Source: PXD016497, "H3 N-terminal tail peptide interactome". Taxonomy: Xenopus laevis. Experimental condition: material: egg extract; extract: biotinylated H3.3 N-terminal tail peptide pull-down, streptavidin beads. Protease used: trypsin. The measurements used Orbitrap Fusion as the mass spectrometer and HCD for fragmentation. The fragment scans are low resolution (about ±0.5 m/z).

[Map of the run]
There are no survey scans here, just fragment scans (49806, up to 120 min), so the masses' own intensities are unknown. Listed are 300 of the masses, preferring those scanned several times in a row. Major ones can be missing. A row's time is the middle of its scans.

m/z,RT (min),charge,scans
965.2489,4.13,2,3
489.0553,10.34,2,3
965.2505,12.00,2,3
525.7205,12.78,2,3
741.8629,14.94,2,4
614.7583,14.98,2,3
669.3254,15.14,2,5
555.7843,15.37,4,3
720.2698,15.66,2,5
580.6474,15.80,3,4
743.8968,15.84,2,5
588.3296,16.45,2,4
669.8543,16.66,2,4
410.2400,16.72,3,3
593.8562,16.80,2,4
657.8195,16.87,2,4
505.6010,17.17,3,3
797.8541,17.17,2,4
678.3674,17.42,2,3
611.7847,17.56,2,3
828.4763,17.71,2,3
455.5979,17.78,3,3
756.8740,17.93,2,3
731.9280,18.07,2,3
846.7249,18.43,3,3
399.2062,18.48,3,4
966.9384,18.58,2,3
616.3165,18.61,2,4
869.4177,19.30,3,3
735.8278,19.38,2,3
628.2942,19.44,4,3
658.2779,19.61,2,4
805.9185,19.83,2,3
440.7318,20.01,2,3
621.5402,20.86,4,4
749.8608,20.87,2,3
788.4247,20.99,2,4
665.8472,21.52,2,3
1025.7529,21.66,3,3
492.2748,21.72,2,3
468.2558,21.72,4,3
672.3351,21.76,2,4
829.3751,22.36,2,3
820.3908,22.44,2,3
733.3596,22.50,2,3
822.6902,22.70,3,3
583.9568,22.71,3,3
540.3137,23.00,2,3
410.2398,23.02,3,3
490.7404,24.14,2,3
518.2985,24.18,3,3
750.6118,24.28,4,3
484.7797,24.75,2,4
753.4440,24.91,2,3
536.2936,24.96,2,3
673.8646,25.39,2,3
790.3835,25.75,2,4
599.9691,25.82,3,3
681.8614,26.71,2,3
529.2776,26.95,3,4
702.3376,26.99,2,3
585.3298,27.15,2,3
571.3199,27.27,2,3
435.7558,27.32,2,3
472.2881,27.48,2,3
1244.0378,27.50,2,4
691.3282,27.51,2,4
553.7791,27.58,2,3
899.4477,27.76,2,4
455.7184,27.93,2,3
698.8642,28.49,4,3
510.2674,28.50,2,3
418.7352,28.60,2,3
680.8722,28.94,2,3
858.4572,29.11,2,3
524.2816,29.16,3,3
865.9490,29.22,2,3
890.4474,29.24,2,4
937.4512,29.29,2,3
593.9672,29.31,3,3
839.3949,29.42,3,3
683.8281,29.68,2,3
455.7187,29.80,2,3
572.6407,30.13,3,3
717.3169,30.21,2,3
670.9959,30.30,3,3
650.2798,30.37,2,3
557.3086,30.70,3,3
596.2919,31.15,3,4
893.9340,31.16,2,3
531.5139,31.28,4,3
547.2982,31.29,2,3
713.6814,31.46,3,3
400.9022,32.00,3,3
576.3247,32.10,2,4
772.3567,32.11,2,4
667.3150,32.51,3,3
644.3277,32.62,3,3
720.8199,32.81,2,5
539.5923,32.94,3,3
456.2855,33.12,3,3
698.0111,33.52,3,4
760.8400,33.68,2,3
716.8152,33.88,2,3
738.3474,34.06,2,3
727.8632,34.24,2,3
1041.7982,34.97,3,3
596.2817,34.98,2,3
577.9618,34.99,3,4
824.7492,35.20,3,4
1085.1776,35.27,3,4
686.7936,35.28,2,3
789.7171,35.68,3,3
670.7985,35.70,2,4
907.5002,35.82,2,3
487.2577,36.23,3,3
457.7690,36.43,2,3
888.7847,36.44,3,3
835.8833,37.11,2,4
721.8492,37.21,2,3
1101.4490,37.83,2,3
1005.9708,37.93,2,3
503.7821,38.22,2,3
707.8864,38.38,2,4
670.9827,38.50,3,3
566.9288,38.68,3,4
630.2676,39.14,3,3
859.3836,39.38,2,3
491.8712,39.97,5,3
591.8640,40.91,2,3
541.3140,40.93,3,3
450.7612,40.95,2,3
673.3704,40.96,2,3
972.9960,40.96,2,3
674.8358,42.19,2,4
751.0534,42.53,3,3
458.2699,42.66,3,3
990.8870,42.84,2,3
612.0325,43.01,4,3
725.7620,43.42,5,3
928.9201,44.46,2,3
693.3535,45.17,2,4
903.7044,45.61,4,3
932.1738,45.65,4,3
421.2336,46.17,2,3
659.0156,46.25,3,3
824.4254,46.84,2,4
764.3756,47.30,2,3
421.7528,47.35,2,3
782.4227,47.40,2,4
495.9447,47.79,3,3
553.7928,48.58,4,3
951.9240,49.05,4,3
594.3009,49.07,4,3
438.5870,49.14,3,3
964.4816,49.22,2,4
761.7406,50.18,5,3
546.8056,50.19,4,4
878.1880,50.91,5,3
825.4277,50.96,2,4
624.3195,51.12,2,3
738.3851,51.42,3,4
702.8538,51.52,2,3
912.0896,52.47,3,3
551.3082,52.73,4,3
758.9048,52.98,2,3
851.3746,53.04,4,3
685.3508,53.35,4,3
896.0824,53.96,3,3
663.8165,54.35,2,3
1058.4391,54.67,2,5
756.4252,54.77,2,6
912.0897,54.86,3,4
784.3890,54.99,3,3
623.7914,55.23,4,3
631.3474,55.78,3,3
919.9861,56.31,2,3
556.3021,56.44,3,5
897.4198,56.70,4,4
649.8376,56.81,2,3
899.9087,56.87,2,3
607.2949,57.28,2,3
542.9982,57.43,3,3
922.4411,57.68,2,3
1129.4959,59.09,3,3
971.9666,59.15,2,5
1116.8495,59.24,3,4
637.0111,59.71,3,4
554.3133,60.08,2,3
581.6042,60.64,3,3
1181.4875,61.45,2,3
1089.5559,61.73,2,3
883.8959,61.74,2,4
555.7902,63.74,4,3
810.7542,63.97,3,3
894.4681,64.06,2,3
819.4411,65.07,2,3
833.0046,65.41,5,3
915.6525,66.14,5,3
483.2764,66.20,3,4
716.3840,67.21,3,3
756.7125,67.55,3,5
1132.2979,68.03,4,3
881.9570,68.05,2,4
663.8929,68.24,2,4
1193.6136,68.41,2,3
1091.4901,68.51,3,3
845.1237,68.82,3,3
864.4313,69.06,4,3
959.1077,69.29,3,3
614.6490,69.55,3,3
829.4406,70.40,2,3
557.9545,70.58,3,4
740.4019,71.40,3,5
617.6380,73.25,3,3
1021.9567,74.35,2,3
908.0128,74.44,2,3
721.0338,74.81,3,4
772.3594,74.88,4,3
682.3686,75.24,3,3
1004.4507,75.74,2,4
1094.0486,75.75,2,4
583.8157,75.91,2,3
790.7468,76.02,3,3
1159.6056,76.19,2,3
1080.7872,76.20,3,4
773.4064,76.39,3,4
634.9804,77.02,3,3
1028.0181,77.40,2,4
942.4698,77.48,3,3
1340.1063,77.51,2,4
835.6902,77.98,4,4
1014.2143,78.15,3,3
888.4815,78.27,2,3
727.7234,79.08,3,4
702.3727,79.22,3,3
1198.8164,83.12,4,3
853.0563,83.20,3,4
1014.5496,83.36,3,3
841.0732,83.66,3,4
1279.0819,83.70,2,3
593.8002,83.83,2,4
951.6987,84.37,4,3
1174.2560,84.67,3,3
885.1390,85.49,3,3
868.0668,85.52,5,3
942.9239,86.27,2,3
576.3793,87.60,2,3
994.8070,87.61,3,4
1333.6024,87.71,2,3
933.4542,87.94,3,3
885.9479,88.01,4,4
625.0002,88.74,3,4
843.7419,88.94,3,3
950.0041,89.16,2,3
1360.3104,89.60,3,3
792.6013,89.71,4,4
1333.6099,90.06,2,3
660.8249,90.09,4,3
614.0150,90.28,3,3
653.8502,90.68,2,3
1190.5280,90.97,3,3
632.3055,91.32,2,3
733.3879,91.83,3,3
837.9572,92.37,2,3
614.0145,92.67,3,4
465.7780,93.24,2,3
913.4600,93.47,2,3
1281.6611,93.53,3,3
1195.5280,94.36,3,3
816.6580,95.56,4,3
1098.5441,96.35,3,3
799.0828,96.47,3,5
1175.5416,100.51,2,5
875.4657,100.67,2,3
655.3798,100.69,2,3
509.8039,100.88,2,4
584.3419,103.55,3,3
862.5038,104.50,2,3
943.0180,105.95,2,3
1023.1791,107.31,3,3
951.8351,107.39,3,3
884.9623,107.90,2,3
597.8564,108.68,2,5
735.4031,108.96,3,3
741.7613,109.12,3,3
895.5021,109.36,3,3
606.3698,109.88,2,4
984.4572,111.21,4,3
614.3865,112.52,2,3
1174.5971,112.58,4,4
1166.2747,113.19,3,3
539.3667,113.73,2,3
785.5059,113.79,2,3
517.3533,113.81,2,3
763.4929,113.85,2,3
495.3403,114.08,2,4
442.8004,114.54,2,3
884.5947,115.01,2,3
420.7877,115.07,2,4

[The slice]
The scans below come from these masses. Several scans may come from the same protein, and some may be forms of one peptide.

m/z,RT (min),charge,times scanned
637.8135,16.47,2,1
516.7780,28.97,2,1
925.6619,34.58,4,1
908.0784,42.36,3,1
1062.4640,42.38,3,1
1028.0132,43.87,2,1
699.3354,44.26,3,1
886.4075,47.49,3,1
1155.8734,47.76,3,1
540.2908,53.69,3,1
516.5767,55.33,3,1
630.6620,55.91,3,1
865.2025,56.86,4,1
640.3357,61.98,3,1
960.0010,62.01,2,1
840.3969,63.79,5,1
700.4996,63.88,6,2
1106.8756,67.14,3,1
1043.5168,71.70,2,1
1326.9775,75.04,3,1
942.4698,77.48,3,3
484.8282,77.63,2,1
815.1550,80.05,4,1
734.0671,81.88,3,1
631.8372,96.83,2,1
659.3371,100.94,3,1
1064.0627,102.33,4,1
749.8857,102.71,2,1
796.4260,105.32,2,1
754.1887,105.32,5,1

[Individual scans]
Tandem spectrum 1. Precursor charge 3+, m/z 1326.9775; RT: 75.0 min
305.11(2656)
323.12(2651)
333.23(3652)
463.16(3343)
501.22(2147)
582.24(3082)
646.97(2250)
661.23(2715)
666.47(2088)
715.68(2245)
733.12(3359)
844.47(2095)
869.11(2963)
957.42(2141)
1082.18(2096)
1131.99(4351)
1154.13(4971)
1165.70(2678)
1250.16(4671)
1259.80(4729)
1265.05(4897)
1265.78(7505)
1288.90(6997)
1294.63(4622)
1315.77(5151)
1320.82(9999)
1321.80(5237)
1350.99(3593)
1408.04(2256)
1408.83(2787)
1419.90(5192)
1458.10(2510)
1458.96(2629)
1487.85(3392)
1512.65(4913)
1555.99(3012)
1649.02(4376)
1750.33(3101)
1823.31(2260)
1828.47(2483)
Candidates, best first:
* NAHSATTWSGQYVGGAEARINTQ(deam)WLLTSGTTEANAWK (20%)
* NAHSATTWSGQYVGGAEARIN(deam)TQWLLTSGTTEANAWK (15%)
Annotated peaks, assuming the first: 305.11 -> b3-H2O, 323.12 -> b3, 333.23 -> y2, 463.16 -> b5-H2O, 501.22 -> y4-NH3, 582.24 -> b6, 869.11 -> b8, 1082.18 -> b31-H2O 3+ or b31-NH3 3+, 1131.99 -> y20 2+, 1165.70 -> y11, 1288.90 -> y24 2+, 1294.63 -> b24 2+, 1350.99 -> b25 2+, 1408.04 -> b26 2+, 1419.90 -> y26 2+, 1458.10 -> b27 2+, 1512.65 -> y28 2+, 1555.99 -> y29 2+, 1649.02 -> y30 2+, 1750.33 -> y32 2+

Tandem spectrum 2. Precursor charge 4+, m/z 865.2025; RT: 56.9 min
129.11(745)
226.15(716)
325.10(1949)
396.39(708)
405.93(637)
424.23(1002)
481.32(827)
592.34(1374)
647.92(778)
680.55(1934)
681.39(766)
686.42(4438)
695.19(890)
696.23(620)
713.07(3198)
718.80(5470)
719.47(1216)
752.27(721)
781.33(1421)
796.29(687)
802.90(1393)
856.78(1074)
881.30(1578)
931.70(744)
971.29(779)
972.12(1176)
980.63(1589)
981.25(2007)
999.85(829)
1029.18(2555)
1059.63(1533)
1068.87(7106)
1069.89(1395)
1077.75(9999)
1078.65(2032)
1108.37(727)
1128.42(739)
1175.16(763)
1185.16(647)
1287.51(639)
Candidates, best first:
* QSGPQSQPAPLNVPPPAAPVLGTVNDEN(deam)RRPPR (50%)
* QSGPQSQPAPLNVPPPAAPVLGTVN(deam)DENRRPPR (20%)
* QSGPQSQPAPLNVPPPAAPVLGTVNDENR(cit)RPPR (5%)
Annotated peaks, assuming the first: 405.93 -> b8 2+, 481.32 -> b5-NH3, 680.55 -> y19-H2O 3+, 686.42 -> y19 3+, 695.19 -> b7-H2O, 713.07 -> b7 or y20-H2O 3+, 718.80 -> y20 3+, 796.29 -> y6, 881.30 -> b9, 980.63 -> y18 2+, 1029.18 -> y19 2+, 1068.87 -> y20-H2O 2+, 1077.75 -> y20 2+, 1175.16 -> y22-H2O 2+, 1287.51 -> b13-NH3

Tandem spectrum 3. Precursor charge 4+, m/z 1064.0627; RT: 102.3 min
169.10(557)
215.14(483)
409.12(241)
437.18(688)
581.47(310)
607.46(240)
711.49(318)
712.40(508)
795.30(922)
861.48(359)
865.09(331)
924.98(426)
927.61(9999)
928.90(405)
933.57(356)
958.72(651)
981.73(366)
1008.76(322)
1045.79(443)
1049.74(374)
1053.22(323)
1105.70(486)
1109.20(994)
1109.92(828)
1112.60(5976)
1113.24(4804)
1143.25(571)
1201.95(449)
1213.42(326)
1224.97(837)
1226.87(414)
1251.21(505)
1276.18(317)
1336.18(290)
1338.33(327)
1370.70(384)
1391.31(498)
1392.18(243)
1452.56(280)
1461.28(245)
Candidates, best first: not identified

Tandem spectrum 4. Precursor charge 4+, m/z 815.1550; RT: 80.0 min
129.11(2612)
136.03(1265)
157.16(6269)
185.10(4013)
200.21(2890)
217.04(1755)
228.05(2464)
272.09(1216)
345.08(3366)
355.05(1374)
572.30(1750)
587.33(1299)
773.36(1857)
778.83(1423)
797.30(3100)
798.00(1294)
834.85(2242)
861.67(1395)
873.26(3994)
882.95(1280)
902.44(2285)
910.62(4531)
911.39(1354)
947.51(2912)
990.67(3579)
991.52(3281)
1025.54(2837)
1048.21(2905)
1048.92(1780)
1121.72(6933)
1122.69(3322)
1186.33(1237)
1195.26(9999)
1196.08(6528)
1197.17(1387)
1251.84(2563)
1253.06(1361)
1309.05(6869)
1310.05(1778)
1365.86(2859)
Candidates, best first:
* ALSEQINIFFDYSGRDLEEKEGEIQAGAK (90%)
Annotated peaks: 129.11 -> y1-H2O, 136.03 -> immonium Y, 157.16 -> a2, 185.10 -> b2, 200.21 -> y2-H2O, 272.09 -> b3, 587.33 -> y6, 773.36 -> y8, 797.30 -> y21 3+, 834.85 -> y22 3+, 902.44 -> y9, 910.62 -> y24 3+, 990.67 -> y18 2+, 1025.54 -> y27 3+, 1048.21 -> y19 2+, 1121.72 -> y20 2+, 1186.33 -> y21-H2O 2+, 1195.26 -> y21 2+, 1251.84 -> y22 2+, 1309.05 -> y23 2+

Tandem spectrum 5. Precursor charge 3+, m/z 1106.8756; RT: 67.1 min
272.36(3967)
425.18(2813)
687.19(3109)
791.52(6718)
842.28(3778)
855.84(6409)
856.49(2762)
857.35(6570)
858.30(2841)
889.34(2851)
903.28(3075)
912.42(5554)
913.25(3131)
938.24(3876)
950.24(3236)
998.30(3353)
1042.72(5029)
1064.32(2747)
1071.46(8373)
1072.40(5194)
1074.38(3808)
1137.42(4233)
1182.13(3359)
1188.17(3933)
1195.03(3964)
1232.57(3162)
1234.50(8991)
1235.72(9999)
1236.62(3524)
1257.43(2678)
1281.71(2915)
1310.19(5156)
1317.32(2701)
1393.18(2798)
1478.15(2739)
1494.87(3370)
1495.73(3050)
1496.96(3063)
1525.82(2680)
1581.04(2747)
Candidates, best first:
* WTHSGREIAVGNSEGEIFIYDVGEQTAVPR picked at isotope +1 (50%)
* WTHSGREIAVGN(deam)SEGEIFIYDVGEQTAVPR (10%)
* WTHSGREIAVGNSEGEIFIYDVGEQ(deam)TAVPR (5%)
Annotated peaks, assuming the first: 272.36 -> y5 2+ or y2, 425.18 -> b3 or y4-NH3, 791.52 -> b15 2+, 855.84 -> b16 2+, 857.35 -> y8, 858.30 -> y8 iso1, 912.42 -> b17 2+, 1042.72 -> b19 2+, 1071.46 -> y10, 1072.40 -> y10 iso1, 1137.42 -> b10, 1232.57 -> y23 2+, 1234.50 -> y11, 1494.87 -> y13, 1495.73 -> y13 iso1

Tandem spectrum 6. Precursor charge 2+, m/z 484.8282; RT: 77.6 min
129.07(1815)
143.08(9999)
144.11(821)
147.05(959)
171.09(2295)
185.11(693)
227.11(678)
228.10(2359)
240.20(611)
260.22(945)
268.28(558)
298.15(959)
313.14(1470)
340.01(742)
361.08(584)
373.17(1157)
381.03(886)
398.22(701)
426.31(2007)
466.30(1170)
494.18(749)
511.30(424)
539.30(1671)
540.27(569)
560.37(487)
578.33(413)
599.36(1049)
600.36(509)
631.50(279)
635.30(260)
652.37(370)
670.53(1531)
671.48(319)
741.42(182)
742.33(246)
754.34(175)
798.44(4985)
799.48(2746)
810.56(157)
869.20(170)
Candidates, best first:
* GLGAALLLLK (99%)
Annotated peaks: 129.07 -> y1-H2O, 143.08 -> a2, 147.05 -> y1, 171.09 -> b2, 228.10 -> b3, 260.22 -> y2, 373.17 -> y3, 578.33 -> b7-H2O, 599.36 -> y5, 600.36 -> y5 iso1, 652.37 -> y6-H2O, 670.53 -> y6, 671.48 -> y6 iso1, 798.44 -> y8, 799.48 -> y8 iso1

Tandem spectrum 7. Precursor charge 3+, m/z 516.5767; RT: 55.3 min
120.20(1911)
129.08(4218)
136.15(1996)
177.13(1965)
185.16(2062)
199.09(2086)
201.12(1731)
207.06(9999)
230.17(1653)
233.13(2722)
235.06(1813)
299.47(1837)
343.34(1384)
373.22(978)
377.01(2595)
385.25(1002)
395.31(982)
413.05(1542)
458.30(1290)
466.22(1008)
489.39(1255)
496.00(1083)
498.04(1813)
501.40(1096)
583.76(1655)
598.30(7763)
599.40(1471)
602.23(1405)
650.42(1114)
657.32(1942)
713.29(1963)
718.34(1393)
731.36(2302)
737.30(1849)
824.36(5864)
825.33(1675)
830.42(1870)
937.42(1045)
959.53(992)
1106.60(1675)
Candidates, best first:
* SFFDNISSEMKSR (99%)
Annotated peaks: 120.20 -> immonium F, 207.06 -> a2, 235.06 -> b2, 373.22 -> y3-NH3, 413.05 -> y7 2+, 583.76 -> y10 2+, 650.42 -> y5, 657.32 -> y11 2+, 737.30 -> y6, 824.36 -> y7, 825.33 -> y7 iso1, 937.42 -> y8

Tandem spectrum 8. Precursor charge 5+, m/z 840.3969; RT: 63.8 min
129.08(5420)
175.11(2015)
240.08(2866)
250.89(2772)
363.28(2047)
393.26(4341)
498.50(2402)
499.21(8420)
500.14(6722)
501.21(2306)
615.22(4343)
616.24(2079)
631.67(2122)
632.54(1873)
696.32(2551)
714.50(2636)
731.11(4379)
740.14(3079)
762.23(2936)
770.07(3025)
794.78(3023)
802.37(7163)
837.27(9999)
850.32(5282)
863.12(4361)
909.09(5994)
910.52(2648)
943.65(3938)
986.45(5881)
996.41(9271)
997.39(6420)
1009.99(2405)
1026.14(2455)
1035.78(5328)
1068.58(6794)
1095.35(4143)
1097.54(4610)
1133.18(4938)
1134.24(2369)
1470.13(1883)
Candidates, best first:
* KEENTEAPPHELTEEEKQQILHSEEFVSFFDHSTR (99%)
Annotated peaks: 175.11 -> y1, 240.08 -> b2-H2O, 250.89 -> b4 2+ or y4 2+, 363.28 -> y3, 498.50 -> b9 2+ or y8 2+, 615.22 -> y5, 616.24 -> y5 iso1, 631.67 -> b11 2+, 731.11 -> b6, 762.23 -> y6, 802.37 -> b7, 863.12 -> y14 2+, 909.09 -> y7, 986.45 -> b25 3+, 1095.35 -> y9, 1133.18 -> y28 3+ or b10, 1470.13 -> b25-NH3 2+ or b25-H2O 2+

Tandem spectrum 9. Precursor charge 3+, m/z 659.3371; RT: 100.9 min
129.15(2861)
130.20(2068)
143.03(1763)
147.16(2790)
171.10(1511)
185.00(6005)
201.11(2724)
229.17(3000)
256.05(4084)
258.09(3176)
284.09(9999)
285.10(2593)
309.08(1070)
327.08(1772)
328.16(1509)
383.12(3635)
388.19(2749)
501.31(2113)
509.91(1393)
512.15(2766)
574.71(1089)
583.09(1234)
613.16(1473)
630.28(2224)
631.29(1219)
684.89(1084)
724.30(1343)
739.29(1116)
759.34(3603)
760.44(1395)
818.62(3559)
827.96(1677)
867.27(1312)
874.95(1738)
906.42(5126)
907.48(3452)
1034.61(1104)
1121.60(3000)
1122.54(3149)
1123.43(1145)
Candidates, best first:
* (ac)-AAVVEAGSQSQFEELLQK (99%)
Annotated peaks: 147.16 -> y1, 185.00 -> b2, 256.05 -> a3, 258.09 -> y2-NH3, 284.09 -> b3, 383.12 -> b4, 388.19 -> y3, 501.31 -> y4, 512.15 -> b5, 583.09 -> b6, 630.28 -> y5, 631.29 -> y5 iso1, 724.30 -> y13-NH3 2+ or y13-H2O 2+, 759.34 -> y6, 760.44 -> y6 iso1, 906.42 -> y7, 907.48 -> y7 iso1, 1034.61 -> y8, 1121.60 -> y9

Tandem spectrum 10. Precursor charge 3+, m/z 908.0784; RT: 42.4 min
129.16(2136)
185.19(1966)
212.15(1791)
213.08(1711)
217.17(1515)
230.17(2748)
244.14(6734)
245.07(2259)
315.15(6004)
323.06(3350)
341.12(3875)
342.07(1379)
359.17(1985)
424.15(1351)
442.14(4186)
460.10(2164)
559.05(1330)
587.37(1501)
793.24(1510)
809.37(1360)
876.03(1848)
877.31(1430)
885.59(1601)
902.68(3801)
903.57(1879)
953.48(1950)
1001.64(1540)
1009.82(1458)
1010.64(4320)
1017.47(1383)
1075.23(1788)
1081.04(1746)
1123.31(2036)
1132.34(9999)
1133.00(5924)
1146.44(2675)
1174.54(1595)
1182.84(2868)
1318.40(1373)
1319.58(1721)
Candidates, best first:
* ETQTPFLTKDNEGDEDEEETVAPK (90%)
Annotated peaks: 129.16 -> y1-H2O, 244.14 -> y2, 315.15 -> y3, 323.06 -> y6 2+, 341.12 -> b3-H2O, 359.17 -> b3, 442.14 -> b4-H2O, 460.10 -> b4, 953.48 -> y17 2+, 1009.82 -> y18 2+, 1017.47 -> y9, 1132.34 -> y20 2+, 1146.44 -> y10, 1182.84 -> y21 2+, 1318.40 -> y12

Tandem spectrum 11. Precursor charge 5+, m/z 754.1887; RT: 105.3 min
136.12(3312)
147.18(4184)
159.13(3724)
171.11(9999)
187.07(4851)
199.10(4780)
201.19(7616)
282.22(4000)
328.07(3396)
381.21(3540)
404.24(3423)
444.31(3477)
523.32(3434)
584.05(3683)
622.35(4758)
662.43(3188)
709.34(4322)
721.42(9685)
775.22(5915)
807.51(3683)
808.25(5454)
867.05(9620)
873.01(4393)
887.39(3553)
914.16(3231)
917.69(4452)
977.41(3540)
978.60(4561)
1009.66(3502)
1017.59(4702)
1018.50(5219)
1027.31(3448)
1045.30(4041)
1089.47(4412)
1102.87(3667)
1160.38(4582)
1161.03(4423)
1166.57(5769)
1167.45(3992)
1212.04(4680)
Candidates, best first:
* VVSGHLQPSLVDLCTEAAERLDDKNVSDLWVMVK (90%)
Annotated peaks: 147.18 -> y1, 159.13 -> immonium W, 171.11 -> a2, 199.10 -> b2, 662.43 -> y5, 721.42 -> b7, 808.25 -> y21 3+, 977.41 -> y8, 1009.66 -> y17 2+, 1018.50 -> b10, 1045.30 -> y18 2+, 1160.38 -> y20 2+, 1212.04 -> y21 2+

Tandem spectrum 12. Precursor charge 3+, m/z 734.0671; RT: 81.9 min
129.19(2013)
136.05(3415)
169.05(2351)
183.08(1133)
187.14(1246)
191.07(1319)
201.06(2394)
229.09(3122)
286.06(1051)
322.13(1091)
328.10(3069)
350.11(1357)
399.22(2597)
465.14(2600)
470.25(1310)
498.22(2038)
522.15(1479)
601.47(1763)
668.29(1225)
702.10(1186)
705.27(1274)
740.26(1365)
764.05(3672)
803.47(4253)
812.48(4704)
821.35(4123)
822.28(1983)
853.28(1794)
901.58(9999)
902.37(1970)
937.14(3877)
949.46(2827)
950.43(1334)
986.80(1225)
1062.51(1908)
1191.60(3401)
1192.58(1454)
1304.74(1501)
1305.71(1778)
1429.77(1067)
Candidates, best first:
* LDVAPVSDVIEIKSPDTFVR (99%)
Annotated peaks: 201.06 -> a2, 229.09 -> b2, 328.10 -> b3, 399.22 -> b4, 522.15 -> y4, 601.47 -> y16 3+, 803.47 -> y14 2+, 821.35 -> y7, 822.28 -> y7 iso1, 853.28 -> y15 2+, 901.58 -> y16 2+, 937.14 -> y17 2+, 949.46 -> y8, 950.43 -> y8 iso1, 986.80 -> y18 2+, 1062.51 -> y9, 1191.60 -> y10, 1192.58 -> y10 iso1, 1304.74 -> y11

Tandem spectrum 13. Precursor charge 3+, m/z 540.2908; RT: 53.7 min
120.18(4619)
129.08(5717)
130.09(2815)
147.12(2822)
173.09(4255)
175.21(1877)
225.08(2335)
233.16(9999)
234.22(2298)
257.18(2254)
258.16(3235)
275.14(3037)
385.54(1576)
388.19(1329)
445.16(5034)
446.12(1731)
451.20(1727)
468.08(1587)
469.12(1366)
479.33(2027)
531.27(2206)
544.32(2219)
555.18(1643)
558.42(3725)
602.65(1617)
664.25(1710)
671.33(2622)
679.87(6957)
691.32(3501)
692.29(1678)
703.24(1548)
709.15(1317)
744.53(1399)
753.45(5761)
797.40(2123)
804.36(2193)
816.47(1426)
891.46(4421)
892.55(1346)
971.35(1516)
Candidates, best first:
* LFNESHSIFVGLQK (99%)
Annotated peaks: 120.18 -> immonium F, 129.08 -> y1-H2O, 147.12 -> y1, 233.16 -> a2, 257.18 -> y2-H2O, 275.14 -> y2, 388.19 -> y3, 445.16 -> y4, 544.32 -> y5, 558.42 -> y10 2+, 664.25 -> b12-NH3 2+ or b12-H2O 2+, 679.87 -> y12 2+, 691.32 -> y6, 692.29 -> y6 iso1, 744.53 -> y13-H2O 2+, 753.45 -> y13 2+, 804.36 -> y7, 891.46 -> y8, 892.55 -> y8 iso1

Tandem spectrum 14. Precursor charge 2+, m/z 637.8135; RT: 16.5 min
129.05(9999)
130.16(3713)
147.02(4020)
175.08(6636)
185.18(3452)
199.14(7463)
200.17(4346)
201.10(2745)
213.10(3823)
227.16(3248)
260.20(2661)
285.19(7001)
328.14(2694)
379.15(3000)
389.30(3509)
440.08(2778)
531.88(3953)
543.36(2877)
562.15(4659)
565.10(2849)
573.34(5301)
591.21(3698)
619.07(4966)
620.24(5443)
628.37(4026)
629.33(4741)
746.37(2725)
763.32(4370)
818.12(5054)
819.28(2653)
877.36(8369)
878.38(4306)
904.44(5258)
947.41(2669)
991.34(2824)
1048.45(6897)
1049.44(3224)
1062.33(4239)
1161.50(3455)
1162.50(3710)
Candidates, best first:
* IGNINGDSDLEK (99%)
Annotated peaks: 129.05 -> y1-H2O, 147.02 -> y1, 285.19 -> b3, 389.30 -> y3, 591.21 -> y5, 746.37 -> y7-NH3, 763.32 -> y7, 877.36 -> y8, 878.38 -> y8 iso1, 1161.50 -> y11

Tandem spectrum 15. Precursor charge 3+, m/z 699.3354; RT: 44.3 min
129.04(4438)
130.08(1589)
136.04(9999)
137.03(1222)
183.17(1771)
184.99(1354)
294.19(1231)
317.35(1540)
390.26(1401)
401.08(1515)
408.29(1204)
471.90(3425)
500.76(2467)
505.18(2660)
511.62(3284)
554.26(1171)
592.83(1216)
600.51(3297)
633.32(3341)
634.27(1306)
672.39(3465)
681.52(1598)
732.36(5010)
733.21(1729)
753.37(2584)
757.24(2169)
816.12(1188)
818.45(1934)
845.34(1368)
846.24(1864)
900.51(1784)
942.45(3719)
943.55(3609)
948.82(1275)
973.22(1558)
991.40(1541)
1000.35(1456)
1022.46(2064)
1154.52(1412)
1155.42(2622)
Candidates, best first:
* EAMDHPYFYPIVKDQSR (99%)
Annotated peaks: 136.04 -> immonium Y, 317.35 -> y5 2+, 390.26 -> y3, 471.90 -> y8 2+, 505.18 -> y4, 633.32 -> y5, 634.27 -> y5 iso1, 732.36 -> y6, 733.21 -> y6 iso1, 757.24 -> y12 2+, 942.45 -> y8, 948.82 -> y15 2+, 991.40 -> b8, 1154.52 -> b9

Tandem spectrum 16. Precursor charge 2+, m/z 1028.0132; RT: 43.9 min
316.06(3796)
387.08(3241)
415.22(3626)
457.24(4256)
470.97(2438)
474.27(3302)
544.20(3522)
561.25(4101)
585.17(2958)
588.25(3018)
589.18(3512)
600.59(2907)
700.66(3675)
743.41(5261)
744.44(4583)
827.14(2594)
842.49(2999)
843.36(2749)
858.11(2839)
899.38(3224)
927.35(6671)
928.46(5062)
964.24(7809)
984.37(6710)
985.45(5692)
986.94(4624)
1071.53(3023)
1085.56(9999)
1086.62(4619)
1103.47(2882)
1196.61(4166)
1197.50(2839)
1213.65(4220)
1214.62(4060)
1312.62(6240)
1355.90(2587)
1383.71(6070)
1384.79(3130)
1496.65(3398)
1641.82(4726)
Candidates, best first:
* SPMVEQAVQTGPLENQAQK (99%)
Annotated peaks: 316.06 -> b3, 415.22 -> b4, 457.24 -> y4-NH3, 474.27 -> y4, 544.20 -> b5, 588.25 -> y5, 743.41 -> b7, 842.49 -> b8, 927.35 -> y8, 928.46 -> y8 iso1, 984.37 -> y9, 1071.53 -> b10, 1085.56 -> y10, 1086.62 -> y10 iso1, 1213.65 -> y11, 1214.62 -> y11 iso1, 1312.62 -> y12, 1383.71 -> y13, 1384.79 -> y13 iso1

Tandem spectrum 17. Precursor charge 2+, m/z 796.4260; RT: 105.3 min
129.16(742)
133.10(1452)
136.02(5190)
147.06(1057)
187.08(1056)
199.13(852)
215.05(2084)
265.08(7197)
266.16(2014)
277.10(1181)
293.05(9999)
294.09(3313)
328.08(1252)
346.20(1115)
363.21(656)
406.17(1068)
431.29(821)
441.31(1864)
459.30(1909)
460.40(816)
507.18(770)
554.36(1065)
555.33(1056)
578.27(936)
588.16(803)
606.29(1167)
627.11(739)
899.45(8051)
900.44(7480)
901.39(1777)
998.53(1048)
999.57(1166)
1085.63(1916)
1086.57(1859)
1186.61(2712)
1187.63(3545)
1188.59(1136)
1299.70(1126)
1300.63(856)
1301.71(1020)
Candidates, best first:
* YEITSVPTFLFFK (99%)
Annotated peaks: 129.16 -> y1-H2O, 147.06 -> y1, 265.08 -> a2, 277.10 -> y2-NH3, 293.05 -> b2, 406.17 -> b3, 441.31 -> y3, 507.18 -> b4, 554.36 -> y4, 899.45 -> y7, 998.53 -> y8, 1085.63 -> y9, 1186.61 -> y10, 1299.70 -> y11, 1300.63 -> y11 iso1

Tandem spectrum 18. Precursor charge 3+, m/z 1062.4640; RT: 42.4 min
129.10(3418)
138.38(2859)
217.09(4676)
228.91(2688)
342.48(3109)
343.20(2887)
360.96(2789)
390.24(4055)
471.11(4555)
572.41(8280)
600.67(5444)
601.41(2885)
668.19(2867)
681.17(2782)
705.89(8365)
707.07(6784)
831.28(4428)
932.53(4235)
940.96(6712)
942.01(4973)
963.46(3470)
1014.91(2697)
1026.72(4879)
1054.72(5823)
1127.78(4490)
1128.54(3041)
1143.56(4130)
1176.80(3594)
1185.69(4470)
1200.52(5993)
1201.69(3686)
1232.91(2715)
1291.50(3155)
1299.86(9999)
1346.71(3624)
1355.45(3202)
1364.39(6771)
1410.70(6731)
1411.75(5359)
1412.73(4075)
Candidates, best first:
* TDSGVETQNSDGNPEEDPLGPNTYYDRSK (90%)
Annotated peaks: 129.10 -> y1-H2O, 217.09 -> b2, 343.20 -> b4-H2O, 360.96 -> b4, 390.24 -> y3, 572.41 -> y9 2+, 668.19 -> y5, 705.89 -> y12 2+, 831.28 -> y6 or b16 2+, 932.53 -> y7, 940.96 -> y16 2+, 1026.72 -> y18 2+, 1127.78 -> y20 2+ or b22 2+, 1143.56 -> y9, 1200.52 -> y10, 1201.69 -> y10 iso1, 1410.70 -> y12, 1411.75 -> y12 iso1

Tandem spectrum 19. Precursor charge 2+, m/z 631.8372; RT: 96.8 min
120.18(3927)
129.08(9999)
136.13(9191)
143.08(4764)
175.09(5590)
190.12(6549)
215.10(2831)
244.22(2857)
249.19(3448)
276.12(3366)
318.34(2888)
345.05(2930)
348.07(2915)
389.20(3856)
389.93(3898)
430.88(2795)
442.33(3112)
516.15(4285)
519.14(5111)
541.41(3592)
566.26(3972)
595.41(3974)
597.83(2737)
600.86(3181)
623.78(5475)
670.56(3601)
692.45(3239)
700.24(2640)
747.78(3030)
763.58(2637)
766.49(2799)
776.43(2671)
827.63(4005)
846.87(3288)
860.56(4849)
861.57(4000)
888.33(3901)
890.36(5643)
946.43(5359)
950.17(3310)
Candidates, best first: unassigned

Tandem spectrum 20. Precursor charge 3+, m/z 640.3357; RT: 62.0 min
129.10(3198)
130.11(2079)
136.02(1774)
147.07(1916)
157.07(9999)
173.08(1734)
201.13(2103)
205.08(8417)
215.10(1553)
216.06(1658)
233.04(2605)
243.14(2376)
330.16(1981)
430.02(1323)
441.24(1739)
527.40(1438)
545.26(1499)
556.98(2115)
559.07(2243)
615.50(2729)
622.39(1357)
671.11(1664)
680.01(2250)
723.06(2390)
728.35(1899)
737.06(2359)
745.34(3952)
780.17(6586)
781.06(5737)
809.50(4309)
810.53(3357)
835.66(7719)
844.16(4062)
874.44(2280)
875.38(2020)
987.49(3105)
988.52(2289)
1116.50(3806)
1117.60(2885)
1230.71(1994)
Candidates, best first:
* TMQSLEIELESLRNQK (99%)
Annotated peaks: 129.10 -> y1-H2O, 147.07 -> y1, 205.08 -> a2, 215.10 -> b2-H2O, 233.04 -> b2, 330.16 -> y8 3+ or y5 2+, 545.26 -> y4, 559.07 -> y9 2+, 615.50 -> y10 2+, 622.39 -> b11-H2O 2+, 680.01 -> y11 2+, 728.35 -> y6-NH3, 745.34 -> y6, 780.17 -> y13 2+, 844.16 -> y14 2+, 874.44 -> y7, 987.49 -> y8, 988.52 -> y8 iso1, 1116.50 -> y9, 1117.60 -> y9 iso1

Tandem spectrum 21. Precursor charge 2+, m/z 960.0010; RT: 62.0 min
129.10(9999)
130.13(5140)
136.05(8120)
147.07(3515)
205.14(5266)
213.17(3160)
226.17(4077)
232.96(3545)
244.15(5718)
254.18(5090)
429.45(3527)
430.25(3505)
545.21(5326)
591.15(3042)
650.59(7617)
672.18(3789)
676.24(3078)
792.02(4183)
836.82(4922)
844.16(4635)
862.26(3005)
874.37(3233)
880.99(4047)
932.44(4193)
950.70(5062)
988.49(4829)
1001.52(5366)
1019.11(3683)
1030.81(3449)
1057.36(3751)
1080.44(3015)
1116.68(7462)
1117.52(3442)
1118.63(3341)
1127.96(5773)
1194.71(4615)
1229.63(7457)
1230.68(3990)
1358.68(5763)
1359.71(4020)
Same neutral mass as scan 20, at another charge and at about the same time. Recurring here: scan 20's b2, y1, y4, y7, y9 and y14 2+.
Candidates, best first:
* TMQSLEIELESLRNQK (99%)
Annotated peaks: 129.10 -> y1-H2O, 147.07 -> y1, 205.14 -> a2, 232.96 -> b2, 545.21 -> y4, 672.18 -> b6-H2O, 844.16 -> y14 2+, 874.37 -> y7, 932.44 -> b8, 950.70 -> prec-H2O 2+, 1116.68 -> y9, 1117.52 -> y9 iso1, 1229.63 -> y10, 1230.68 -> y10 iso1, 1358.68 -> y11, 1359.71 -> y11 iso1

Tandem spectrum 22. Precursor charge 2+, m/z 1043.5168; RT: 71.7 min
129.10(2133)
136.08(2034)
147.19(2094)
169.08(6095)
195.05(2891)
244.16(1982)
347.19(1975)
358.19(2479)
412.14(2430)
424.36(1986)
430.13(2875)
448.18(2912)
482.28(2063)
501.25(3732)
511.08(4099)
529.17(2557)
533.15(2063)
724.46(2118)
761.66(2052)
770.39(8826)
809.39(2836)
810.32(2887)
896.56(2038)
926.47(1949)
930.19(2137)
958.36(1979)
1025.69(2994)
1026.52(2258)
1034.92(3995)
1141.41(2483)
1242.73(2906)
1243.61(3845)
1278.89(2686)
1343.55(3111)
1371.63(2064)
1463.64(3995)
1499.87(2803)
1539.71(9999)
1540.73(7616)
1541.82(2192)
Candidates, best first:
* SGDSTVPVTNCVSDISHLVR (90%)
Annotated peaks: 347.19 -> b4, 430.13 -> b5-H2O, 448.18 -> b5, 529.17 -> b6-H2O, 724.46 -> y6, 761.66 -> y14-H2O 2+, 770.39 -> y14 2+, 926.47 -> y8, 958.36 -> b10, 1025.69 -> y9, 1026.52 -> y9 iso1, 1034.92 -> prec-H2O 2+, 1242.73 -> y11, 1343.55 -> y12, 1539.71 -> y14, 1540.73 -> y14 iso1

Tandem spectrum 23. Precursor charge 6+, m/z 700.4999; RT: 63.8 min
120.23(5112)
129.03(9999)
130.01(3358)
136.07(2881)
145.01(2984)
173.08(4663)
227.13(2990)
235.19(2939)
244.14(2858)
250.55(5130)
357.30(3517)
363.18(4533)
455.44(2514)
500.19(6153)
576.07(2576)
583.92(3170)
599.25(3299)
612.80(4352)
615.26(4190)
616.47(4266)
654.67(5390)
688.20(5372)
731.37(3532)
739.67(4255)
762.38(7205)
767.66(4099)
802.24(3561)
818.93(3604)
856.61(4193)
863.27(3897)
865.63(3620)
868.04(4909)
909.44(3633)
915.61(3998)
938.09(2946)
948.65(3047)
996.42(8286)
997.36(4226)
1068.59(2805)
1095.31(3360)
The same neutral mass as scan 8, in a different charge state and at about the same time. Shared peaks include scan 8's b6, b7, y3, y5, y6 and y7.
Candidates, best first:
* KEENTEAPPHELTEEEKQQILHSEEFVSFFDHSTR (90%)
Annotated peaks: 120.23 -> immonium F, 363.18 -> y3, 455.44 -> y7 2+, 500.19 -> y4, 615.26 -> y5, 731.37 -> b6, 762.38 -> y6, 802.24 -> b7, 868.04 -> b15 2+, 909.44 -> y7, 996.42 -> y8 or b9, 1068.59 -> y26 3+ or b27 3+

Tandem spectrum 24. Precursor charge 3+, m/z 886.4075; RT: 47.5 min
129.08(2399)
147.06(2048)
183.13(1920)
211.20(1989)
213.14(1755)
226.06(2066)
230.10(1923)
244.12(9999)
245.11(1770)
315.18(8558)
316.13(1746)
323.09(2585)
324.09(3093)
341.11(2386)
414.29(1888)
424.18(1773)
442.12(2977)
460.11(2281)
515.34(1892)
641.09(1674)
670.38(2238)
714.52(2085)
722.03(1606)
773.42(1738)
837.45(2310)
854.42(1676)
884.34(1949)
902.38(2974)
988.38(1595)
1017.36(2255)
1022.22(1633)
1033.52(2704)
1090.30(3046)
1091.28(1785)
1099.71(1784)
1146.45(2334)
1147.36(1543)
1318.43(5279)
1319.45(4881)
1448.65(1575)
Candidates, best first:
* ETQTPILAQNNEGDEDEEETVAPK (99%)
Annotated peaks: 129.08 -> y1-H2O, 147.06 -> y1, 226.06 -> y2-H2O, 244.12 -> y2, 315.18 -> y3, 323.09 -> y6 2+, 341.11 -> b3-H2O, 414.29 -> y4, 442.12 -> b4-H2O, 460.11 -> b4, 515.34 -> y5, 670.38 -> b6 or b12 2+, 773.42 -> y7, 837.45 -> b8-NH3, 854.42 -> b8, 884.34 -> y8-H2O, 902.38 -> y8, 1017.36 -> y9, 1099.71 -> y20 2+, 1146.45 -> y10, 1147.36 -> y10 iso1, 1318.43 -> y12, 1319.45 -> y12 iso1

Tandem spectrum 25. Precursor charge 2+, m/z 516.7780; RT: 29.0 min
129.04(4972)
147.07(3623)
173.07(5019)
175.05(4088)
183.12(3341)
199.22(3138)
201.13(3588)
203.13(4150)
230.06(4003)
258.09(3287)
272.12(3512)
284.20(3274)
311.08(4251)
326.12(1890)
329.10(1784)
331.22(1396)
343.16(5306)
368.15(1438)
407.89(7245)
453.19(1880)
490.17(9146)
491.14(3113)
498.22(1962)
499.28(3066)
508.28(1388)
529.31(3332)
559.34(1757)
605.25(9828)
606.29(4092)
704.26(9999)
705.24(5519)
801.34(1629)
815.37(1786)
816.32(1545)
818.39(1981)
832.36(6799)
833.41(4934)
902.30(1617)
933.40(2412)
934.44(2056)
Candidates, best first:
* VTQVDFAPR (99%)
Annotated peaks: 173.07 -> a2, 175.05 -> y1, 183.12 -> b2-H2O, 201.13 -> b2, 272.12 -> y2, 311.08 -> b3-H2O, 326.12 -> y3-NH3, 329.10 -> b3, 343.16 -> y3, 490.17 -> y4, 491.14 -> y4 iso1, 605.25 -> y5, 606.29 -> y5 iso1, 704.26 -> y6, 705.24 -> y6 iso1, 815.37 -> y7-NH3, 832.36 -> y7, 933.40 -> y8

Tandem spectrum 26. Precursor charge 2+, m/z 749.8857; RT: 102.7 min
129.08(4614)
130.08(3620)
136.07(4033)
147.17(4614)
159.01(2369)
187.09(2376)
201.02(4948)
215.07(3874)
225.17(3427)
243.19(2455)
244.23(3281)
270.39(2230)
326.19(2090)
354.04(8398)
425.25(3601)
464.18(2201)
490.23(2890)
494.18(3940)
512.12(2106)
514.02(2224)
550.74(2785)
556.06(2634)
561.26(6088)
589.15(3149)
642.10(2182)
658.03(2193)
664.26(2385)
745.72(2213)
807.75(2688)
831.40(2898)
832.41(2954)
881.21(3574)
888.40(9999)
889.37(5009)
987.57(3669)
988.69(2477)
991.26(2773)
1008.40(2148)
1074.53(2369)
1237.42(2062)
Candidates, best first:
* (pyro)-QLEASVGELVDEVK (99%)
Annotated peaks: 129.08 -> y1-H2O, 147.17 -> y1, 225.17 -> b2, 326.19 -> a3, 354.04 -> b3, 425.25 -> b4, 490.23 -> y4, 494.18 -> b5-H2O or y9 2+, 512.12 -> b5, 589.15 -> y5, 831.40 -> y7, 888.40 -> y8, 889.37 -> y8 iso1, 987.57 -> y9, 988.69 -> y9 iso1, 1074.53 -> y10

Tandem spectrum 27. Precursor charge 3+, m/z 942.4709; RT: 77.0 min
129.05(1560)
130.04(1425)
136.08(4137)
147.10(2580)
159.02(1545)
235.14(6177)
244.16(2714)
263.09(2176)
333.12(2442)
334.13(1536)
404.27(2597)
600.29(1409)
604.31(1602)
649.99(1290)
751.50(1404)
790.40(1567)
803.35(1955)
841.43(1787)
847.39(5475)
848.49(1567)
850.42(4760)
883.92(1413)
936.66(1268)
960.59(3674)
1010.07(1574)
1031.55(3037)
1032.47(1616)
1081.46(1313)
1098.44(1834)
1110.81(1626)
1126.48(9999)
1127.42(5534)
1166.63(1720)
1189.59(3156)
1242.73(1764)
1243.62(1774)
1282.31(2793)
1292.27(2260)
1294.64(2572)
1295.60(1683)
Candidates, best first:
* YVLTGRYDSAPAT(-h2o)DGSGTALGWTVAWK (15%)
* YVLTGRYDSAPATD(-h2o)GSGTALGWTVAWK (15%)
* YVLTGRYDSAPATDGS(-h2o)GTALGWTVAWK (5%)
Annotated peaks, assuming the first: 129.05 -> y1-H2O, 136.08 -> immonium Y, 147.10 -> y1, 159.02 -> immonium W, 235.14 -> a2, 263.09 -> b2, 333.12 -> y2, 404.27 -> y3, 604.31 -> y5, 790.40 -> y6, 841.43 -> y17-H2O 2+, 847.39 -> y7, 848.49 -> y7 iso1, 850.42 -> y17 2+, 936.66 -> prec-H2O 3+, 960.59 -> y8, 1031.55 -> y9, 1032.47 -> y9 iso1, 1126.48 -> b10, 1127.42 -> b10 iso1, 1189.59 -> y11, 1282.31 -> y25 2+, 1294.64 -> b12, 1295.60 -> b12 iso1

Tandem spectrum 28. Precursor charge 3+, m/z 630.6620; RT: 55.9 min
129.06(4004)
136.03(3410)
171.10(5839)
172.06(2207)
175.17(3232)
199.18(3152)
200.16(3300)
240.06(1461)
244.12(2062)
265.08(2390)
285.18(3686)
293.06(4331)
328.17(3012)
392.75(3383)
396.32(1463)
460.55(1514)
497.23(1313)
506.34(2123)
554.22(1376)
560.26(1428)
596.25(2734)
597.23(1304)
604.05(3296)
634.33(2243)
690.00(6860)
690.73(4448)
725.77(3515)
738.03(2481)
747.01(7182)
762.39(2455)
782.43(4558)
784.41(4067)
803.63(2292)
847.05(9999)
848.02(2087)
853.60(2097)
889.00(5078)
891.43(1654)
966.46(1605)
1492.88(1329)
Against scan 14, the neutral mass is about 615.35 Da heavier. Shared peaks include that scan's b3. Moved by the same mass: that scan's y1 to 762.39 (y6 here), y8 to 1492.88 (y13 here).
Candidates, best first:
* IGNINGDSDLEKQFLAR (99%)
Annotated peaks: 171.10 -> b2, 175.17 -> y1, 285.18 -> b3, 460.55 -> y12 3+, 506.34 -> y4, 560.26 -> y9 2+, 604.05 -> y10 2+, 634.33 -> y5, 690.00 -> y12 2+, 738.03 -> y13-H2O 2+, 747.01 -> y13 2+, 762.39 -> y6, 803.63 -> y14 2+, 889.00 -> y16 2+, 891.43 -> y7, 1492.88 -> y13

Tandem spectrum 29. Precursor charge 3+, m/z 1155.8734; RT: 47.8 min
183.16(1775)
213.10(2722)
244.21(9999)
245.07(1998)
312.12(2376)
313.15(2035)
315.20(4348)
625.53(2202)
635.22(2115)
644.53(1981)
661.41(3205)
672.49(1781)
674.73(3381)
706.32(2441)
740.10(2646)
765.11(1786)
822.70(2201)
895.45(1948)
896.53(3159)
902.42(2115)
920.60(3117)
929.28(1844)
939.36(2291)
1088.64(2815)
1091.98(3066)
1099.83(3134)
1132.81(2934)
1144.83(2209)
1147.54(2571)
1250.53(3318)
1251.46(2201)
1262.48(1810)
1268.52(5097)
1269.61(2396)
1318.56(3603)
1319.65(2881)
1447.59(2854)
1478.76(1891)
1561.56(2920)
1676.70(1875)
Against scan 24, the neutral mass is about 808.40 Da heavier. The peaks in common include that scan's y2, y3, y8, y12 and y20 2+. Moved by the same mass: that scan's b4 to 1268.52 (b11 here).
Candidates, best first:
* ETVSYTKETQTPILAQNNEGDEDEEETVAPK (90%)
Annotated peaks: 213.10 -> b2-H2O, 244.21 -> y2, 312.12 -> b3-H2O, 315.20 -> y3, 635.22 -> b11 2+, 644.53 -> y6, 740.10 -> b13 2+, 902.42 -> y8, 1099.83 -> y20 2+, 1250.53 -> b11-H2O, 1251.46 -> b11-H2O iso1, 1268.52 -> b11, 1269.61 -> b11 iso1, 1318.56 -> y12, 1319.65 -> y12 iso1, 1447.59 -> y13, 1478.76 -> b13, 1561.56 -> y14

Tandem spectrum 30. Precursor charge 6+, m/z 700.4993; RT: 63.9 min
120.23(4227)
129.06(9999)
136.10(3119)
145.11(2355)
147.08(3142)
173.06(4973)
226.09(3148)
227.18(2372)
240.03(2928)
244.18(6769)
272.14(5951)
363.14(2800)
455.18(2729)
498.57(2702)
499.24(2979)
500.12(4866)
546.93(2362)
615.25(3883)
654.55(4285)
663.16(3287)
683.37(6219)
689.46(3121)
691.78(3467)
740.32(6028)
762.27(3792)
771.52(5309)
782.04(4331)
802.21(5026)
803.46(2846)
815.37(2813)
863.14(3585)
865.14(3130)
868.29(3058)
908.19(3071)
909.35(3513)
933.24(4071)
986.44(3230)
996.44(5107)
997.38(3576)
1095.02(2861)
Same precursor as scan 23 and at about the same time. Recurring here: scan 23's b7, b15 2+, y3, y4, y5, y6, y7 and y7 2+.
Candidates, best first:
* KEENTEAPPHELTEEEKQQILHSEEFVSFFDHSTR (90%)
Annotated peaks: 240.03 -> b2-H2O, 363.14 -> y3, 455.18 -> y7 2+, 498.57 -> b9 2+ or y8 2+, 500.12 -> y4, 615.25 -> y5, 762.27 -> y6, 802.21 -> b7, 803.46 -> b14 2+, 868.29 -> b15 2+, 908.19 -> y22 3+, 909.35 -> y7, 996.44 -> y8 or b9

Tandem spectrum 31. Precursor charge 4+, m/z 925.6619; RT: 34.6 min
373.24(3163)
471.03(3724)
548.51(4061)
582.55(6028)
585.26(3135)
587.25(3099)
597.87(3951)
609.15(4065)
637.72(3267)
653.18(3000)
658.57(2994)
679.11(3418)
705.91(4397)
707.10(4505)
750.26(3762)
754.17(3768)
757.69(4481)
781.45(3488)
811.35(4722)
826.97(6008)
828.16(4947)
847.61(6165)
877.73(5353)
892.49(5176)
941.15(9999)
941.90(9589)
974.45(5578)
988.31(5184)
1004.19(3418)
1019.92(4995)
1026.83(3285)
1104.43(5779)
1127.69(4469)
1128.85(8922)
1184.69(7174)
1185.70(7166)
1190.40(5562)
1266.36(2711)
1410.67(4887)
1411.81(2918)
Compared with scan 18, this peptide measures about 514.25 Da heavier. Shared peaks include that scan's y12, y16 2+ and y18 2+.
Candidates, best first:
* AGEEKTDSGVETQNSDGNPEEDPLGPNTYYDRSK (60%)
Annotated peaks: 941.15 -> y16 2+, 974.45 -> b10, 1026.83 -> y18 2+, 1127.69 -> y20 2+, 1184.69 -> y21 2+, 1410.67 -> y12, 1411.81 -> y12 iso1

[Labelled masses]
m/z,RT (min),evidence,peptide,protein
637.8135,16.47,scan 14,IGNINGDSDLEK,psat1.L
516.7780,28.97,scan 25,VTQVDFAPR,dync1i2.L
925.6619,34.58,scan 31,AGEEKTDSGVETQNSDGNPEEDPLGPNTYYDRSK (uncertain),"lsm14b-b, if the peptide is right"
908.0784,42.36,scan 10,ETQTPFLTKDNEGDEDEEETVAPK,a variant or close relative of dync1i2.L
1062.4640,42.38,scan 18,TDSGVETQNSDGNPEEDPLGPNTYYDRSK,lsm14b-b (or a close relative)
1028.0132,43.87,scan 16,SPMVEQAVQTGPLENQAQK,lsm14b-b (or a close relative)
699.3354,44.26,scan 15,EAMDHPYFYPIVKDQSR,non-specific serine/threonine protein kinase (A0A974H2J2)
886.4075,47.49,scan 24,ETQTPILAQNNEGDEDEEETVAPK,dync1i2.L
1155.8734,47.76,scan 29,ETVSYTKETQTPILAQNNEGDEDEEETVAPK,dync1i2.L
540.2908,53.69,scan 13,LFNESHSIFVGLQK,nup85
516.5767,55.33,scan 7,SFFDNISSEMKSR,lsm14b-b (or a close relative)
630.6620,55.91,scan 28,IGNINGDSDLEKQFLAR,psat1.L
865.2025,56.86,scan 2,QSGPQSQPAPLNVPPPAAPVLGTVNDEN(deam)RRPPR (uncertain),"lsm14b-b, if the peptide is right"
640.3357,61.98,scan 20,TMQSLEIELESLRNQK,krt18-b (or a close relative)
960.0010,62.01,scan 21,TMQSLEIELESLRNQK,krt18-b (or a close relative)
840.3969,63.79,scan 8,KEENTEAPPHELTEEEKQQILHSEEFVSFFDHSTR,dync1i2.L
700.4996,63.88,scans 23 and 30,KEENTEAPPHELTEEEKQQILHSEEFVSFFDHSTR,dync1i2.L
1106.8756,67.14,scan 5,WTHSGREIAVGNSEGEIFIYDVGEQTAVPR picked at isotope +1 (uncertain),"dync1i2.L, if the peptide is right"
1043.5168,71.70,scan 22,SGDSTVPVTNCVSDISHLVR,Histone-binding protein N1/N2 (P06180)
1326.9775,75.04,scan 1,NAHSATTWSGQYVGGAEARINTQ(deam)WLLTSGTTEANAWK (only a guess),"Streptavidin (P22629) of Streptomyces avidinii, a contaminant, if the peptide is right"
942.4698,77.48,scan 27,YVLTGRYDSAPAT(-h2o)DGSGTALGWTVAWK (only a guess),"Streptavidin (P22629) of Streptomyces avidinii, a contaminant, if the peptide is right"
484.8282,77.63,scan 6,GLGAALLLLK,sart1.S
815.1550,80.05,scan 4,ALSEQINIFFDYSGRDLEEKEGEIQAGAK,dync1i2.L
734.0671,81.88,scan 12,LDVAPVSDVIEIKSPDTFVR,etfa.S
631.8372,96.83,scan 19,unknown,-
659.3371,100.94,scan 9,(ac)-AAVVEAGSQSQFEELLQK,LOC495269 protein (Q5XGR5)
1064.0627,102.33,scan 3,unknown,-
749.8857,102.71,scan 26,(pyro)-QLEASVGELVDEVK,Histone-binding protein N1/N2 (P06180)
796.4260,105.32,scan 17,YEITSVPTFLFFK,LOC495269 protein (Q5XGR5)
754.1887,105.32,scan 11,VVSGHLQPSLVDLCTEAAERLDDKNVSDLWVMVK,nup93

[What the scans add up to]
- Scans 4, 8, 10, 23, 24, 25, 29 and 30: 6 peptides of Cytoplasmic dynein 1 intermediate chain 2 (dync1i2.L, A0A1L8EW87) or of its close relatives. Scan 5 may belong here too.
- Scans 7, 16 and 18: 3 peptides of Protein LSM14 homolog B-B (lsm14b-b, Q498K9). These scans cover residues 149-167 and 285-326 of its 380 residues. Each could also come from a close relative. Scans 2 and 31 may belong here too.
- Scans 9 and 17: 2 peptides of LOC495269 protein (LOC495269, Q5XGR5). These scans cover residues 11-28 and 80-92 of its 335 residues.
- Scans 14 and 28: 2 peptides of Phosphoserine aminotransferase (psat1.L, Q640D3). These scans cover residues 307-323 of its 369 residues.
- Scans 22 and 26: 2 peptides of Histone-binding protein N1/N2 (P06180). These scans cover residues 439-452 and 513-532 of its 590 residues.